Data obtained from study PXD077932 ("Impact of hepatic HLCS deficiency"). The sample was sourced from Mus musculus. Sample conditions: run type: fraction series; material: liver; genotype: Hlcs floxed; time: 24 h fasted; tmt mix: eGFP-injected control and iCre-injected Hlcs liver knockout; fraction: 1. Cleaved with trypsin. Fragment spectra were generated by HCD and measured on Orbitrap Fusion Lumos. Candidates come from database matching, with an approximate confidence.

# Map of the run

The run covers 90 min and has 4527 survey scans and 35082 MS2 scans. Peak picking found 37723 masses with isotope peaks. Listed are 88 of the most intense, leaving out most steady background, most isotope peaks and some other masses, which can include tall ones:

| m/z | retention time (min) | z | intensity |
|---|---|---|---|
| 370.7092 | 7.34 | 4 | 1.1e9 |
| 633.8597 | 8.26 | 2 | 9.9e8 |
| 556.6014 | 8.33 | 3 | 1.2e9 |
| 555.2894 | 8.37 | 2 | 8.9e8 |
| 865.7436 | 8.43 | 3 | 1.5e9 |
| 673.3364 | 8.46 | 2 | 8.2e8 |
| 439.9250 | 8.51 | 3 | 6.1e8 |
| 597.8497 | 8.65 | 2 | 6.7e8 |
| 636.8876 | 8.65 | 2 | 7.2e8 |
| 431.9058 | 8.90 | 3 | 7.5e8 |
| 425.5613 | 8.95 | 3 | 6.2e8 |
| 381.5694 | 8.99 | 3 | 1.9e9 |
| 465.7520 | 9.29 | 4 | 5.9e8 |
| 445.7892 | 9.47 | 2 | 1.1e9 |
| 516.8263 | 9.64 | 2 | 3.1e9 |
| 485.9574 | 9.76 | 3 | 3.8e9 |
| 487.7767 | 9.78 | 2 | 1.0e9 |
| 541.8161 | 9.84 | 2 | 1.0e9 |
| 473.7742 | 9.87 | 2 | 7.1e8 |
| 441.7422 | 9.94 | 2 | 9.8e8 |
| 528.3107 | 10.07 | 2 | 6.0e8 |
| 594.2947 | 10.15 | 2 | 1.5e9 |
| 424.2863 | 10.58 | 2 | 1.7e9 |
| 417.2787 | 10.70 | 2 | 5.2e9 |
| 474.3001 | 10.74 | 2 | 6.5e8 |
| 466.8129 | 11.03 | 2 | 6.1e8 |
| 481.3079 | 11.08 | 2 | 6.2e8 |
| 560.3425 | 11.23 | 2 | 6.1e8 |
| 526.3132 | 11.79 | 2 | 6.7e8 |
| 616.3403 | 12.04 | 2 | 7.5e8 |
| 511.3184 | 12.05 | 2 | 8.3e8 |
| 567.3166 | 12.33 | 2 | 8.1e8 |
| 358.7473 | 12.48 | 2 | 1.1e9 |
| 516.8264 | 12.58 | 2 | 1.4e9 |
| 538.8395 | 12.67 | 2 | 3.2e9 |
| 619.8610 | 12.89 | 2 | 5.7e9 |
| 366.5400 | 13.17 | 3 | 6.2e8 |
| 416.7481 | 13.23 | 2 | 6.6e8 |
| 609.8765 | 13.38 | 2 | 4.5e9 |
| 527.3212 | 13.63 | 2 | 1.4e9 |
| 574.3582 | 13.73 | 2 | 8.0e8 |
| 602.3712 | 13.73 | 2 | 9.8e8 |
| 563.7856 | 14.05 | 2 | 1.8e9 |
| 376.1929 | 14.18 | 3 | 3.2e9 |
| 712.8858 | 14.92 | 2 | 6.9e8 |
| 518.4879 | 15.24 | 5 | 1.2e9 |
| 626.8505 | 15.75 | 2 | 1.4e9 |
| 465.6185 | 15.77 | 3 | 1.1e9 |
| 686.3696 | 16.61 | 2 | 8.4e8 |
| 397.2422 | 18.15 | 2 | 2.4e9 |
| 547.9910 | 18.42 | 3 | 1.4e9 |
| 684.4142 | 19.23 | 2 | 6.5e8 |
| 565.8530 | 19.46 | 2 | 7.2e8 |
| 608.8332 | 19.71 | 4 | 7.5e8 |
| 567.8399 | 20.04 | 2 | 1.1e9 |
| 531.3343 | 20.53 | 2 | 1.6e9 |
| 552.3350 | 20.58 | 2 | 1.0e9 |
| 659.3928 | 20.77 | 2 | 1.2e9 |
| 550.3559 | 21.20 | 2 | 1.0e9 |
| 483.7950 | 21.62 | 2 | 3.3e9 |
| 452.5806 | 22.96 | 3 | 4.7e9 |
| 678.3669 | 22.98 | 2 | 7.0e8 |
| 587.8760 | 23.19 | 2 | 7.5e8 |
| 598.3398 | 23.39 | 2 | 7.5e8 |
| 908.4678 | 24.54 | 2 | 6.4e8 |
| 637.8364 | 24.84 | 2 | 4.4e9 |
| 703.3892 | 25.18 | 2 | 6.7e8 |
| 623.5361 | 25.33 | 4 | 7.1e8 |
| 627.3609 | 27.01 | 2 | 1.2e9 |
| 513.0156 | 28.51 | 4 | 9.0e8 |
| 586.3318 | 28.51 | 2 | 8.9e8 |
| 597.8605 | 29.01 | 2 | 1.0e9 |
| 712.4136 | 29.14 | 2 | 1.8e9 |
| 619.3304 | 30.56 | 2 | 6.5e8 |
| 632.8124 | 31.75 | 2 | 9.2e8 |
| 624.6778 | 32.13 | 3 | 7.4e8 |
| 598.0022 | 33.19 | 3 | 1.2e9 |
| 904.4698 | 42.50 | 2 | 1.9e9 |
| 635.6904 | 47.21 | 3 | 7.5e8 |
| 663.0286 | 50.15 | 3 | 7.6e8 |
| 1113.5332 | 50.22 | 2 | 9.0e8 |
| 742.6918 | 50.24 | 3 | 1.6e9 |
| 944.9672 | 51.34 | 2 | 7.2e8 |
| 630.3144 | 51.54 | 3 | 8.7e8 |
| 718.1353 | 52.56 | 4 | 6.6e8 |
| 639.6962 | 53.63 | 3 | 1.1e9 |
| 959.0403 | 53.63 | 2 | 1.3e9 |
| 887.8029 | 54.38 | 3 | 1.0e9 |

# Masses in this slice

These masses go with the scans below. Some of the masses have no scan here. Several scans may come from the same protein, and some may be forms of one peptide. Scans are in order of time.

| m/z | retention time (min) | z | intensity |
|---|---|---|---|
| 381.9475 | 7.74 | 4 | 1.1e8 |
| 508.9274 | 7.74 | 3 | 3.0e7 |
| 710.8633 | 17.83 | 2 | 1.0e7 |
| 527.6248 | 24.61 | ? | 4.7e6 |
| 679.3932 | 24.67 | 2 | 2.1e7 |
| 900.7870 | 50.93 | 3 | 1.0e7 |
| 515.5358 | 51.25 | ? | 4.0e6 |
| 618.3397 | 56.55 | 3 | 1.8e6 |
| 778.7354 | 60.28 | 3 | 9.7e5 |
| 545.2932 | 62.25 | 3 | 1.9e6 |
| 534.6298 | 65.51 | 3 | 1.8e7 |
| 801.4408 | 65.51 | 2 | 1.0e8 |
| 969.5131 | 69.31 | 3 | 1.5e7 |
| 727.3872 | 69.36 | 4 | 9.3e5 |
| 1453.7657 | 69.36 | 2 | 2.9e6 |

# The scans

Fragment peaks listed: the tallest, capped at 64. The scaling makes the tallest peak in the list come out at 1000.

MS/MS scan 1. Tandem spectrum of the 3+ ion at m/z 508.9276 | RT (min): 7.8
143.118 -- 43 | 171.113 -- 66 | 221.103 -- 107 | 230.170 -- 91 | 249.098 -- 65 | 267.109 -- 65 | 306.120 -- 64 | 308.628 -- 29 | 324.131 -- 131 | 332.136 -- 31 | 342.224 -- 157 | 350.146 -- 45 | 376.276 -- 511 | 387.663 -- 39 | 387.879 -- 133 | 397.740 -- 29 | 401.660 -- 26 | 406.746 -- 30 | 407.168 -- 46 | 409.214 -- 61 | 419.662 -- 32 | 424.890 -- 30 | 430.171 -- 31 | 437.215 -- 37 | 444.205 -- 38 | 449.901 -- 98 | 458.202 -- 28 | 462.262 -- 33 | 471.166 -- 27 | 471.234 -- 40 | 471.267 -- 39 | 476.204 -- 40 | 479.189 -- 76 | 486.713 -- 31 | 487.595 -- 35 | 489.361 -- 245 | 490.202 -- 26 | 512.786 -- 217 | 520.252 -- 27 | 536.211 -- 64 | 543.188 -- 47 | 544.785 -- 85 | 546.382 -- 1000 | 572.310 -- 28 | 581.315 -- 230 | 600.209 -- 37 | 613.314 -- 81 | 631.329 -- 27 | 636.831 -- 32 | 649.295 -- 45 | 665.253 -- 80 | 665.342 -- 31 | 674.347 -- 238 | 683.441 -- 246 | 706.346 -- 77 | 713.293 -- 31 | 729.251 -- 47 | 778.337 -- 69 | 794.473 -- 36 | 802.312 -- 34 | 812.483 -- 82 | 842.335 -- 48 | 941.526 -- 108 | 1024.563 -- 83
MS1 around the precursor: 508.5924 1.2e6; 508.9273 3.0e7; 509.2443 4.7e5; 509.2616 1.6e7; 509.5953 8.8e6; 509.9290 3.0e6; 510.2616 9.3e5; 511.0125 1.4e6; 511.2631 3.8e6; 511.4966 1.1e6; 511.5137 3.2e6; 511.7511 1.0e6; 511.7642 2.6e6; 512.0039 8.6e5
Annotated peaks:
a2	143.118
b2	171.113
intact tag	230.170
internal EH-H2O	249.098
internal EH	267.109
internal GEH-H2O	306.120
internal GEH	324.131
y4++	342.224
y1	376.276
y5-H2O++	397.740
y5++	406.746
y8+++	409.214
b4	437.215
y6-H2O++	462.262
internal GEHM[+15.9949]	471.166
y10+++	471.234
y6++	471.267
precursor-CH4SO+++	487.595
y2	489.361
b8++	490.202
y7-CH4SO++	512.786
b5-CH4SO	520.252
internal EHM[+15.9949]E	543.188
y7++	544.785
y3	546.382
y8-CH4SO++	581.315
y8++	613.314
b6-CH4SO	649.295
y10-CH4SO++	674.347
y4	683.441
y10++	706.346
b6	713.293
b7-CH4SO	778.337
y5-H2O	794.473
y5	812.483
b7	842.335
y6	941.526
y7-CH4SO	1024.563
Peptide: IGEHM[+15.9949]EEHGIK[+229.1629] [0.99]
Source protein: Thioredoxin reductase 1, cytoplasmic (Txnrd1, Q9JMH6)

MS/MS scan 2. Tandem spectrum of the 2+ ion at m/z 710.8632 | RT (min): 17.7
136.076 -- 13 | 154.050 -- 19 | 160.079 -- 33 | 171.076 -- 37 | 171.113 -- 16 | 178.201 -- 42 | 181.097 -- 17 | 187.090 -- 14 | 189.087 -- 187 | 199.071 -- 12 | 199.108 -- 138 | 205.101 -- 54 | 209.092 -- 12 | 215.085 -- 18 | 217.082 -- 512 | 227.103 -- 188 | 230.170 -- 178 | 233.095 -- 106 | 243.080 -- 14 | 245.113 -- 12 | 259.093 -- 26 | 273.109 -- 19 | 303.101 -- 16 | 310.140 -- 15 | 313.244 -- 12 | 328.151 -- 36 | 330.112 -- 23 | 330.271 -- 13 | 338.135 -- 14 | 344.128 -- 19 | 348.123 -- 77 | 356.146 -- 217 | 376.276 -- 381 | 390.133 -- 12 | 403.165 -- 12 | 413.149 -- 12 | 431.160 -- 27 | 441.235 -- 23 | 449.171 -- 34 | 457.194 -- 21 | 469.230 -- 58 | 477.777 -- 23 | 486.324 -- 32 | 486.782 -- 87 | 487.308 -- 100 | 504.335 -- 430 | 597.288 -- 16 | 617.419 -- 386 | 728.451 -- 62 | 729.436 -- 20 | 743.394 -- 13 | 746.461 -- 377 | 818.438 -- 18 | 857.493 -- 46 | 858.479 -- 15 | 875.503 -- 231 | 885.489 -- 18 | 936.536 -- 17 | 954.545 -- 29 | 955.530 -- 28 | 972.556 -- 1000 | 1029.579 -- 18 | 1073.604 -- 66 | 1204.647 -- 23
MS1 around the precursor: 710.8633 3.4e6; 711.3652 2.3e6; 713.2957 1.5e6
Annotated peaks:
internal TP-CO	171.113
internal TP-H2O	181.097
a2	189.087
b2-H2O	199.071
internal TP	199.108
internal MT-CO	205.101
internal PE-H2O	209.092
internal MT-H2O	215.085
b2	217.082
internal PE	227.103
intact tag	230.170
internal MT	233.095
internal EE	259.093
internal TPE-H2O	310.140
internal TPE	328.151
b3-H2O	330.112
internal PEE-H2O	338.135
b3	348.123
internal PEE	356.146
y1	376.276
b4-H2O	431.160
b4	449.171
internal TPEE	457.194
internal PEEL	469.230
y6-H2O++	477.777
y2-H2O	486.324
y6++	486.782
y2-NH3	487.308
y2	504.335
internal PEELQ	597.288
y3	617.419
y4-H2O	728.451
y4-NH3	729.436
y4	746.461
y5-H2O	857.493
y5-NH3	858.479
y5	875.503
y6-H2O	954.545
y6-NH3	955.530
y6	972.556
y7	1073.604
y8	1204.647
Peptide: SEMTPEELQK[+229.1629] [0.99]
Source protein: Small nuclear ribonucleoprotein Sm D2 (Snrpd2, P62317)

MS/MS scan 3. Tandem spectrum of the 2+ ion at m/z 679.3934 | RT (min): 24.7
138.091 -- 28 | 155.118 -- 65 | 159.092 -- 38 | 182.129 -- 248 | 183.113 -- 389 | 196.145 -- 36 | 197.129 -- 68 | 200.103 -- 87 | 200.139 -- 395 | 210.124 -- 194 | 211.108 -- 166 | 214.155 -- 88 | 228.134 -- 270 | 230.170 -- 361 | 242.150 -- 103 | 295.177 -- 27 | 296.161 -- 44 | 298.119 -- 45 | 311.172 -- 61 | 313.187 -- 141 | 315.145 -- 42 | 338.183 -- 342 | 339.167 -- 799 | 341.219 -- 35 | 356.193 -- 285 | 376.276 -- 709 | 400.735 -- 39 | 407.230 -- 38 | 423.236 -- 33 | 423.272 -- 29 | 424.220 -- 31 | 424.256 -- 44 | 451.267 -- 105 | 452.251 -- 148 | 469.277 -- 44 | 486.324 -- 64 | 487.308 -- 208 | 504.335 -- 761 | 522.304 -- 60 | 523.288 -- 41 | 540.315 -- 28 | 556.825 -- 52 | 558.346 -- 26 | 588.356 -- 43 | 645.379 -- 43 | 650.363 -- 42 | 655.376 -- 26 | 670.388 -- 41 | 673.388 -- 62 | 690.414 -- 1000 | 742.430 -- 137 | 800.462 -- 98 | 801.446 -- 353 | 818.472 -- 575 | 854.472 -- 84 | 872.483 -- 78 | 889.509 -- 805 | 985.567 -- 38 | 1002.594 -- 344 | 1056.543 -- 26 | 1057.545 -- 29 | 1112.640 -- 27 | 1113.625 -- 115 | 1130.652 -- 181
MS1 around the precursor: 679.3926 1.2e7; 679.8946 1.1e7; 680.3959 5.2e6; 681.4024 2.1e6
Annotated peaks:
immonium W	159.092
internal AQ	200.103
a2	200.139
b2-H2O	210.124
b2-NH3	211.108
internal QL-CO	214.155
b2	228.134
intact tag	230.170
internal QL	242.150
internal QLA	313.187
internal QW	315.145
b3-H2O	338.183
b3-NH3	339.167
internal VQL	341.219
b3	356.193
y1	376.276
b4-H2O	451.267
b4-NH3	452.251
b4	469.277
y2-H2O	486.324
y2-NH3	487.308
y2	504.335
b5-H2O	522.304
b5-NH3	523.288
b5	540.315
b6-H2O	650.363
precursor-H2O++	670.388
y3-NH3	673.388
y3	690.414
y4-H2O	800.462
y4-NH3	801.446
y4	818.472
y5-NH3	872.483
y5	889.509
y6-NH3	985.567
y6	1002.594
y7-NH3	1113.625
y7	1130.652
Peptide: QVQLAQWQK[+229.1629] [0.99]
Source protein: Cytochrome c oxidase assembly factor 3 homolog, mitochondrial (Coa3, Q9D2R6)

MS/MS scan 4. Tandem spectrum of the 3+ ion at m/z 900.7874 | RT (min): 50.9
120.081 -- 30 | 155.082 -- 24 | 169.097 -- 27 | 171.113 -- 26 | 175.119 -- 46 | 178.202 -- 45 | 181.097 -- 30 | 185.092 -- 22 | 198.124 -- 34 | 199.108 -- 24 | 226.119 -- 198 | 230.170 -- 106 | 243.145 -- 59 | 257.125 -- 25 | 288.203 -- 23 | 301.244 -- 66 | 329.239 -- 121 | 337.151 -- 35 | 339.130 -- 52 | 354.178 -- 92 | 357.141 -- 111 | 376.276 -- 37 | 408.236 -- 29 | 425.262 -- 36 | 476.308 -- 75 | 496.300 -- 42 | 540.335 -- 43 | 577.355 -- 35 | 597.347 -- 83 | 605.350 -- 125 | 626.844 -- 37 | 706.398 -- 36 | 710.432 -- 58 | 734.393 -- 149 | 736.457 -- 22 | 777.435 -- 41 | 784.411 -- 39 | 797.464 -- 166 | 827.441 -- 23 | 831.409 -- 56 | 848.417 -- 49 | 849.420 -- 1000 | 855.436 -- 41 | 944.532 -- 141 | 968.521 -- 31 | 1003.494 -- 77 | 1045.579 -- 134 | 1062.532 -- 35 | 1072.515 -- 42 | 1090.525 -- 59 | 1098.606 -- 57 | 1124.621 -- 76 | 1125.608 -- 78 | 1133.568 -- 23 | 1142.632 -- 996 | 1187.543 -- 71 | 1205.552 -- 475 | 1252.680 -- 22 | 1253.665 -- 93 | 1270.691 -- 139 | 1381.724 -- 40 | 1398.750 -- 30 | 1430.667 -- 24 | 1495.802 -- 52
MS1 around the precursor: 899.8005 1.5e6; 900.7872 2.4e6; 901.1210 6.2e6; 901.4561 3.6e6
Annotated peaks:
immonium F	120.081
internal PG	155.082
internal PT-CO	171.113
y1	175.119
internal PT-H2O	181.097
internal PQ-CO	198.124
internal PT	199.108
internal PQ	226.119
intact tag	230.170
internal QQ	257.125
y2	288.203
a1	301.244
b1	329.239
internal PQQ	354.178
internal DPGS	357.141
y3-NH3	408.236
y3	425.262
b2	476.308
y4	496.300
a3	577.355
y5	597.347
b3	605.350
y11-H2O++	626.844
a4	706.398
y6	710.432
b4	734.393
y7	797.464
b5-H2O	831.409
b5	849.420
y8	944.532
b7	1003.494
y9	1045.579
a8	1062.532
b8-H2O	1072.515
b8	1090.525
y10-H2O	1124.621
y10-NH3	1125.608
y10	1142.632
b9-H2O	1187.543
b9	1205.552
y11-H2O	1252.680
y11-NH3	1253.665
y11	1270.691
y12-NH3	1381.724
y12	1398.750
b11	1430.667
y13	1495.802
Peptide: [+229.1629]-VFEEDPGSDPQQPTFSLTAHLR [0.99]
Source protein: Probable cytosolic iron-sulfur protein assembly protein CIAO1 (Ciao1, Q99KN2)

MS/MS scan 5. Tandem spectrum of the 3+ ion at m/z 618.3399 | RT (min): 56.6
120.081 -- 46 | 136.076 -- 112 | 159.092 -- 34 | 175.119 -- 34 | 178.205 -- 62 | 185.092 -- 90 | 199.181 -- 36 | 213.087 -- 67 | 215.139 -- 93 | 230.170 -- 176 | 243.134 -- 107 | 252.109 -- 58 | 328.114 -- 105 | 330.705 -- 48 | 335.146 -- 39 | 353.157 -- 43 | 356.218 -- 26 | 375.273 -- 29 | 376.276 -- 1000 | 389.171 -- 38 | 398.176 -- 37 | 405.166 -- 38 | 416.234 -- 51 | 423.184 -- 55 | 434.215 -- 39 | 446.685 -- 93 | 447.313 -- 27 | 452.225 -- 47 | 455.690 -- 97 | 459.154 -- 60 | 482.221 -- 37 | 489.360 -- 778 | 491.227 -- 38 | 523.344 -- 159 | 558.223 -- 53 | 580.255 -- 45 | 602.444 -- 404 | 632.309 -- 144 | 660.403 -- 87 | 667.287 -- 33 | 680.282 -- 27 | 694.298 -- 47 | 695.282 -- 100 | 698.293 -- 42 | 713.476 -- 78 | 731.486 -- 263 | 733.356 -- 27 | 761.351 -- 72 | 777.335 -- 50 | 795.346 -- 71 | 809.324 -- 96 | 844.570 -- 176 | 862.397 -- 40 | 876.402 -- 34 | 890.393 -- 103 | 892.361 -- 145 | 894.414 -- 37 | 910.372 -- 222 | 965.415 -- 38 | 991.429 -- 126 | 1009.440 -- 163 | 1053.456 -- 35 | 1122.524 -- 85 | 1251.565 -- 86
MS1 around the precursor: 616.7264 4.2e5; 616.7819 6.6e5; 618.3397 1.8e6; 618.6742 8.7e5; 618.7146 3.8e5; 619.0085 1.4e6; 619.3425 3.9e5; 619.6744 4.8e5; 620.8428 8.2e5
Annotated peaks:
a2	185.092
b2	213.087
internal LE-CO	215.139
intact tag	230.170
internal LE	243.134
internal HN	252.109
b3	328.114
internal HNT-H2O	335.146
internal HNT	353.157
internal LEL	356.218
y1	376.276
b7++	405.166
b8-H2O++	446.685
internal VHNT	452.225
b8++	455.690
b4	459.154
internal MVHN	482.221
y2	489.360
b5	558.223
internal PDMVH	580.255
y3	602.444
a6	667.287
internal PDMVHN	694.298
b6	695.282
y4-H2O	713.476
y4	731.486
b7	809.324
y5	844.570
b8-H2O	892.361
b8	910.372
b9-H2O	991.429
b9	1009.440
b10	1122.524
b11	1251.565
Peptide: DPDMVHNTVLELIK[+229.1629] [0.99]
Source protein: 2,4-dienoyl-CoA reductase [(3E)-enoyl-CoA-producing], mitochondrial (Decr1, Q9CQ62)

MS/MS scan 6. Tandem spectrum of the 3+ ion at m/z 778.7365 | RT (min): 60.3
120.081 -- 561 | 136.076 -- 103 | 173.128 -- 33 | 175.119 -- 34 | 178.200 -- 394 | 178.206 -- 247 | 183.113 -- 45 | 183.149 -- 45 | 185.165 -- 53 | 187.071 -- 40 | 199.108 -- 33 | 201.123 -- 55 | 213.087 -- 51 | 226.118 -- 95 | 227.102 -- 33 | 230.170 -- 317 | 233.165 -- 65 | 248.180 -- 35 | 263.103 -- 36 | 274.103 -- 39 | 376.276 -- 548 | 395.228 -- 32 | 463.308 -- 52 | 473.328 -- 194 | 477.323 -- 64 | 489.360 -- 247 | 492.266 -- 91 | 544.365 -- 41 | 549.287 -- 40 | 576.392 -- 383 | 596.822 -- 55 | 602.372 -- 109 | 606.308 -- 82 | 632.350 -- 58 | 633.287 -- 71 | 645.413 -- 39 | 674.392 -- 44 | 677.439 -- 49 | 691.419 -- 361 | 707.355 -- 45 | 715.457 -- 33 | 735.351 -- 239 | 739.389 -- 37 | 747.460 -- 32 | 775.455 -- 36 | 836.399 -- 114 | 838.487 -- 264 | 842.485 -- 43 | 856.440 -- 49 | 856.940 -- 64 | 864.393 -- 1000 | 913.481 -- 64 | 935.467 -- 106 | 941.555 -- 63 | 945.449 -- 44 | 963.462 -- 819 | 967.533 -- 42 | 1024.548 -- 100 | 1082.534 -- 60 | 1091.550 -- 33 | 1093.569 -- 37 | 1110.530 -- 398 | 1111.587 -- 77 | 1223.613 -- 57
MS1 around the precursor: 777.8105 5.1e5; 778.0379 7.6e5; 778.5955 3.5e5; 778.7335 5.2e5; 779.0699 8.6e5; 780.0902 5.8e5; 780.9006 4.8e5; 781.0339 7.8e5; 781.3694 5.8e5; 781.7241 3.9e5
Annotated peaks:
immonium F	120.081
internal LS-CO	173.128
internal LS-H2O	183.113
internal GE	187.071
internal LS	201.123
intact tag	230.170
internal FN[+0.9840]	263.103
internal SGE	274.103
y1	376.276
y2	489.360
b2	492.266
b3	549.287
y3	576.392
b4	606.308
y4-NH3	674.392
y4	691.419
a5	707.355
b5	735.351
a6	836.399
y5	838.487
y13-NH3++	856.440
y13-NH3++ M+1	856.940
b6	864.393
a7	935.467
b7-H2O	945.449
b7	963.462
y6	967.533
y7	1024.548
a8	1082.534
y8-H2O	1093.569
b8	1110.530
y8	1111.587
b9	1223.613
Peptide: [+229.1629]-FDGGEEVFLSGEFN[+0.9840]SLK[+229.1629] [0.99]
Source protein: 2,4-dienoyl-CoA reductase [(3E)-enoyl-CoA-producing], mitochondrial (Decr1, Q9CQ62)

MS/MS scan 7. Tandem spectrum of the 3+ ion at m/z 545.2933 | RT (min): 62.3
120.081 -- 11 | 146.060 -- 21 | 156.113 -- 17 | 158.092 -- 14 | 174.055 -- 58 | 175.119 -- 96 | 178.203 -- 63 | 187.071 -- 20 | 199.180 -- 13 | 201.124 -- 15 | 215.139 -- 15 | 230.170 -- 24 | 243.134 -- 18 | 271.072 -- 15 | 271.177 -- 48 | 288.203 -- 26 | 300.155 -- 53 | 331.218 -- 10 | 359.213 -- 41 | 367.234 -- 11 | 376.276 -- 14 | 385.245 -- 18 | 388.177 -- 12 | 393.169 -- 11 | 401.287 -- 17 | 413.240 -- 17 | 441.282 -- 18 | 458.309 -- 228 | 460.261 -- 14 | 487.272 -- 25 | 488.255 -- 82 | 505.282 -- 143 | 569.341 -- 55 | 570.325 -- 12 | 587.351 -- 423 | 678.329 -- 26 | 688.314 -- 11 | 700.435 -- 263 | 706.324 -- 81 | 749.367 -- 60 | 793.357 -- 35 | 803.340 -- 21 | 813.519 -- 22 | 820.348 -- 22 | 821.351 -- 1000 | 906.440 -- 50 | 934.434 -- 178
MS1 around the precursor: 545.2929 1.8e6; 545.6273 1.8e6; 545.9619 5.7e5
Annotated peaks:
y1-NH3	158.092
y1	175.119
internal EG	187.071
internal IE-CO	215.139
intact tag	230.170
internal IE	243.134
y2-NH3	271.177
y2	288.203
internal IEG	300.155
a1	331.218
b1	359.213
y3	401.287
internal IIEG	413.240
y4-NH3	441.282
y4	458.309
a2	460.261
b2	488.255
y5-H2O	569.341
y5-NH3	570.325
y5	587.351
a3	678.329
b3-H2O	688.314
y6	700.435
b3	706.324
a4	793.357
b4-H2O	803.340
y7	813.519
b4	821.351
a5	906.440
b5	934.434
Peptide: [+229.1629]-EEW[+31.9898]DIIEGLIR [0.90]
Source protein: 2,4-dienoyl-CoA reductase [(3E)-enoyl-CoA-producing], mitochondrial (Decr1, Q9CQ62)

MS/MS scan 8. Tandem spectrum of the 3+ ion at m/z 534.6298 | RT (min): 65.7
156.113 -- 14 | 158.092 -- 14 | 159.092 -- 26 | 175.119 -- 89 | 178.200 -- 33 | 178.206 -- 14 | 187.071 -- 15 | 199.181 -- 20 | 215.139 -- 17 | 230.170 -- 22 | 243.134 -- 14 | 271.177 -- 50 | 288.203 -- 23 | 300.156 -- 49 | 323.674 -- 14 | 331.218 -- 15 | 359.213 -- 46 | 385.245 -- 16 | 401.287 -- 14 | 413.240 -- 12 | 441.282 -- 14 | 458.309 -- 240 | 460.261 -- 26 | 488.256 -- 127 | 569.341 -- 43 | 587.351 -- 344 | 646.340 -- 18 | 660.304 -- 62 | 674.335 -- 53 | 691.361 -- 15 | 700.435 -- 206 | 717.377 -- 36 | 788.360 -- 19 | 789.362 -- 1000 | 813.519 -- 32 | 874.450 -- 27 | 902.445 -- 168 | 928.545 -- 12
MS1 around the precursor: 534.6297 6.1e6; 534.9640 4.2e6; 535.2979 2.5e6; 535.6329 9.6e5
Against scan 7, this peptide measures about 31.99 Da lighter. Shared peaks include that scan's b2, y1, y2, y3, y4, y5, y6 and y7. Moved by the same mass: that scan's b3 to 674.335, b4 to 789.362, b5 to 902.445.
Annotated peaks:
y1-NH3	158.092
immonium W	159.092
y1	175.119
internal EG	187.071
internal IE-CO	215.139
intact tag	230.170
internal IE	243.134
y2-NH3	271.177
y2	288.203
internal IEG	300.156
a1	331.218
b1	359.213
y3	401.287
internal IIEG	413.240
y4-NH3	441.282
y4	458.309
a2	460.261
b2	488.256
y5-H2O	569.341
y5	587.351
a3	646.340
b3	674.335
y6	700.435
b4	789.362
y7	813.519
a5	874.450
b5	902.445
y8	928.545
Peptide: [+229.1629]-EEWDIIEGLIR [0.99]
Source protein: 2,4-dienoyl-CoA reductase [(3E)-enoyl-CoA-producing], mitochondrial (Decr1, Q9CQ62)

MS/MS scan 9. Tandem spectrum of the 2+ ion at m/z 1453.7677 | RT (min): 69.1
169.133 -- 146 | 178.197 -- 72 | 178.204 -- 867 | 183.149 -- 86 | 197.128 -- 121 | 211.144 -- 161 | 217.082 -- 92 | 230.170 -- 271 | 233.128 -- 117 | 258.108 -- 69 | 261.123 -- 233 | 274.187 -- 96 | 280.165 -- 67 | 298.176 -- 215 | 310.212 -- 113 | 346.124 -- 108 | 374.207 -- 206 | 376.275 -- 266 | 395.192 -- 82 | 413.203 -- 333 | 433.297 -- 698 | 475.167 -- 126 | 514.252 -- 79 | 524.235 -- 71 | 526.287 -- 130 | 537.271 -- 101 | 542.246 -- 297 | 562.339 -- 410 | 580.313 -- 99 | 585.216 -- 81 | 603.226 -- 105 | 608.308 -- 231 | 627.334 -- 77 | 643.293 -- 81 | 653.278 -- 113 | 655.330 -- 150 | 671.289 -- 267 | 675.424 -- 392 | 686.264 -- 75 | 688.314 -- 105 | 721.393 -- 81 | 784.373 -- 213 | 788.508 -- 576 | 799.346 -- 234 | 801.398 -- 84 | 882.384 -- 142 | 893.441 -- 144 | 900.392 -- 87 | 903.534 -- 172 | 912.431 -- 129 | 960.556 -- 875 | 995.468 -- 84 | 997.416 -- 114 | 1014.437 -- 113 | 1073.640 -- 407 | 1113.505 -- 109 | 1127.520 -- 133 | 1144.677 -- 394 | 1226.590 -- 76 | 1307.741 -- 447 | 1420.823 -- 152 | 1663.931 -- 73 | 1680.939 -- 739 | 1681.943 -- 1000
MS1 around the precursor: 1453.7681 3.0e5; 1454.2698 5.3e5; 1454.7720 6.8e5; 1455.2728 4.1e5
Annotated peaks:
internal PV-CO	169.133
a2	183.149
internal PV	197.128
b2	211.144
internal TD	217.082
intact tag	230.170
internal PY-CO	233.128
internal EQ	258.108
internal PY	261.123
internal PVT-H2O	280.165
internal PVT	298.176
b3	310.212
internal TDE	346.124
internal PYI	374.207
y1	376.275
internal PVTD	413.203
y2	433.297
internal TDEE	475.167
b5	526.287
internal PYIY	537.271
internal PVTDE	542.246
y3	562.339
internal PYIYA	608.308
a6	627.334
b6	655.330
internal PVTDEE	671.289
y4	675.424
internal PYIYAI	721.393
b7	784.373
y5	788.508
y6	903.534
b8	912.431
y7	960.556
b9-H2O	995.468
y8	1073.640
b10	1127.520
y9	1144.677
b11	1226.590
y10	1307.741
y11	1420.823
y13	1680.939
y13 M+1	1681.943
Peptide: IPVTDEEQTNVPYIYAIGDILEGK[+229.1629] [0.99]
Source protein: Thioredoxin reductase 1, cytoplasmic (Txnrd1, Q9JMH6)

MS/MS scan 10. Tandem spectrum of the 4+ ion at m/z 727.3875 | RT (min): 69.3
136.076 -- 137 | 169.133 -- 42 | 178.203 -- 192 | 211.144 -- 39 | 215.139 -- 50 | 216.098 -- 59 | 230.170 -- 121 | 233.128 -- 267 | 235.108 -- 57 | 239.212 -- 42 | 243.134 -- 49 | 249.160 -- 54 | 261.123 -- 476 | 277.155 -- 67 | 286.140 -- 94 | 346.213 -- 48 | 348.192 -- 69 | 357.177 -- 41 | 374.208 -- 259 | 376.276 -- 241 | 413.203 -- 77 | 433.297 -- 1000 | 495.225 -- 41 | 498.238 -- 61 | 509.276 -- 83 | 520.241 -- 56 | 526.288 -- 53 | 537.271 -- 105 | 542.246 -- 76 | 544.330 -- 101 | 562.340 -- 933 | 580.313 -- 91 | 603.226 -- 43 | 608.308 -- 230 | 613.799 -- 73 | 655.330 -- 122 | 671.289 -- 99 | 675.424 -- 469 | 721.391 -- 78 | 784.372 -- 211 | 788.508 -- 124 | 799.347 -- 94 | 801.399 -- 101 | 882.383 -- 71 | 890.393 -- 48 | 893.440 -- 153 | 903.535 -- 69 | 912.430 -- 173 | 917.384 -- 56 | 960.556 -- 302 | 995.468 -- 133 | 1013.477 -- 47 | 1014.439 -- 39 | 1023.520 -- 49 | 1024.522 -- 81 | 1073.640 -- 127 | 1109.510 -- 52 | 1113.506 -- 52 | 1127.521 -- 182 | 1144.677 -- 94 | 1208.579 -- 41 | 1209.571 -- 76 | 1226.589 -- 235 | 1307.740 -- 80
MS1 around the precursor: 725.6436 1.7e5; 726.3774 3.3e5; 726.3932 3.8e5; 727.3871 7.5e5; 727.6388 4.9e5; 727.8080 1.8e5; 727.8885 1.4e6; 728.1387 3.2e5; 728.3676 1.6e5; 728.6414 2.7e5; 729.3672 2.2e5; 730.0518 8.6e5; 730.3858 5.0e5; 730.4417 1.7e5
Same neutral mass as scan 9, at another charge and at about the same time. Recurring here: scan 9's y3, y4, y5, y6, y7, y8, y9 and y10.
Annotated peaks:
immonium Y	136.076
b2	211.144
internal LE-CO	215.139
internal TN	216.098
intact tag	230.170
internal PY-CO	233.128
internal YA	235.108
internal LE	243.134
internal YI-CO	249.160
internal PY	261.123
internal YI	277.155
internal IGD	286.140
internal IYA	348.192
internal AIGD	357.177
internal PYI	374.208
y1	376.276
internal PVTD	413.203
y2	433.297
b5	526.288
internal PYIY	537.271
internal PVTDE	542.246
y3-H2O	544.330
y3	562.340
internal PYIYA	608.308
b6	655.330
internal PVTDEE	671.289
y4	675.424
internal PYIYAI	721.391
b7	784.372
y5	788.508
y6	903.535
b8	912.430
y7	960.556
b9-H2O	995.468
b9	1013.477
y8	1073.640
b10-H2O	1109.510
b10	1127.521
y9	1144.677
b11-H2O	1208.579
b11-NH3	1209.571
b11	1226.589
y10	1307.740
Peptide: IPVTDEEQTNVPYIYAIGDILEGK[+229.1629] [0.99]
Source protein: Thioredoxin reductase 1, cytoplasmic (Txnrd1, Q9JMH6)

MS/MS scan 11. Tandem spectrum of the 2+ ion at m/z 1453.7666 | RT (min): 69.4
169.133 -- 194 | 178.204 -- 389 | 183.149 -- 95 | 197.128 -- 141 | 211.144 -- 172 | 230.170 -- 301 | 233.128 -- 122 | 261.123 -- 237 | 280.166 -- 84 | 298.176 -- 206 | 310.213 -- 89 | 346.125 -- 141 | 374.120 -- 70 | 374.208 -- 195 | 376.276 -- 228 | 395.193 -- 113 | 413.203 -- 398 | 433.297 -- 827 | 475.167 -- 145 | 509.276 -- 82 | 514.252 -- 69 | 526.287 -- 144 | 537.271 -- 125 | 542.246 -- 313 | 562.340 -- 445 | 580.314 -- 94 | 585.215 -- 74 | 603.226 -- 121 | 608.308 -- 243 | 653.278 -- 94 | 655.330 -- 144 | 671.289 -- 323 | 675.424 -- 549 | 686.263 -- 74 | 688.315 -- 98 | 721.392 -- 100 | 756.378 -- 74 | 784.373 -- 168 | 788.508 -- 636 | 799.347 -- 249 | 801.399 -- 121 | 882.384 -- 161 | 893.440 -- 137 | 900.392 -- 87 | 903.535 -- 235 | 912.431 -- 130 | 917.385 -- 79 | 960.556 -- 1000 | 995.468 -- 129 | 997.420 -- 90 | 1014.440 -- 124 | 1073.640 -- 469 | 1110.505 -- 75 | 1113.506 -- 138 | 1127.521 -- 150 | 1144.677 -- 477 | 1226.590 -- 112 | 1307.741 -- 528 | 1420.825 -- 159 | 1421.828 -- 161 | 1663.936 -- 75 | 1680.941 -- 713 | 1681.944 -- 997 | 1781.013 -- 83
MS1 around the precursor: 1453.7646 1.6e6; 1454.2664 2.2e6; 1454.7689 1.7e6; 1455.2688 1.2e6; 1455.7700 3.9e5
The same precursor as scan 9 and at about the same time. The peaks in common include that scan's y5, y6, y7, y8, y9, y10, y11 and y13.
Annotated peaks:
internal PV-CO	169.133
a2	183.149
internal PV	197.128
b2	211.144
intact tag	230.170
internal PY-CO	233.128
internal PY	261.123
internal PVT-H2O	280.166
internal PVT	298.176
b3	310.213
internal TDE	346.125
internal DEE	374.120
internal PYI	374.208
y1	376.276
internal PVTD	413.203
y2	433.297
internal TDEE	475.167
b5	526.287
internal PYIY	537.271
internal PVTDE	542.246
y3	562.340
internal PYIYA	608.308
b6	655.330
internal PVTDEE	671.289
y4	675.424
internal PYIYAI	721.392
a7	756.378
b7	784.373
y5	788.508
y6	903.535
b8	912.431
y7	960.556
b9-H2O	995.468
y8	1073.640
b10-NH3	1110.505
b10	1127.521
y9	1144.677
b11	1226.590
y10	1307.741
y11	1420.825
y11 M+1	1421.828
y13	1680.941
y13 M+1	1681.944
Peptide: IPVTDEEQTNVPYIYAIGDILEGK[+229.1629] [0.99]
Source protein: Thioredoxin reductase 1, cytoplasmic (Txnrd1, Q9JMH6)

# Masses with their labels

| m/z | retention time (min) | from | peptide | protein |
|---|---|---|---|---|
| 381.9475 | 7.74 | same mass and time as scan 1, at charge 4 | IGEHM[+15.9949]EEHGIK[+229.1629] | Txnrd1 |
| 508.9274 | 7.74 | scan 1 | IGEHM[+15.9949]EEHGIK[+229.1629] | Txnrd1 |
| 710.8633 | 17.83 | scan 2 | SEMTPEELQK[+229.1629] | Snrpd2 |
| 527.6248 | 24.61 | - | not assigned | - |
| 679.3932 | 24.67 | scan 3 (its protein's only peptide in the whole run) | QVQLAQWQK[+229.1629] | Coa3 (rests on one peptide) |
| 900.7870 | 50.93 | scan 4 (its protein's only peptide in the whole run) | [+229.1629]-VFEEDPGSDPQQPTFSLTAHLR | Ciao1 (rests on one peptide) |
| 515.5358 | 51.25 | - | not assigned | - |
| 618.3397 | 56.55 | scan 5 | DPDMVHNTVLELIK[+229.1629] | Decr1 |
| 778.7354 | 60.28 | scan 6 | [+229.1629]-FDGGEEVFLSGEFN[+0.9840]SLK[+229.1629] | Decr1 |
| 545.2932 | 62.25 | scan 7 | [+229.1629]-EEW[+31.9898]DIIEGLIR | Decr1 |
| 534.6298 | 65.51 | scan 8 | [+229.1629]-EEWDIIEGLIR | Decr1 |
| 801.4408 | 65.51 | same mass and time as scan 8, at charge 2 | [+229.1629]-EEWDIIEGLIR | Decr1 |
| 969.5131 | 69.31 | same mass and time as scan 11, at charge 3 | IPVTDEEQTNVPYIYAIGDILEGK[+229.1629] | Txnrd1 |
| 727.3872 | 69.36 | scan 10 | IPVTDEEQTNVPYIYAIGDILEGK[+229.1629] | Txnrd1 |
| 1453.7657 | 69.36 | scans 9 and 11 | IPVTDEEQTNVPYIYAIGDILEGK[+229.1629] | Txnrd1 |

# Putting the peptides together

- Scans 1, 9, 10 and 11: 2 peptides of Thioredoxin reductase 1, cytoplasmic (Txnrd1, Q9JMH6). These scans cover residues 350-360 and 430-453 of its 613 residues.
- Scans 5, 6, 7 and 8: 3 peptides of 2,4-dienoyl-CoA reductase [(3E)-enoyl-CoA-producing], mitochondrial (Decr1, Q9CQ62). These scans cover residues 120-133, 299-315 and 320-330 of its 335 residues.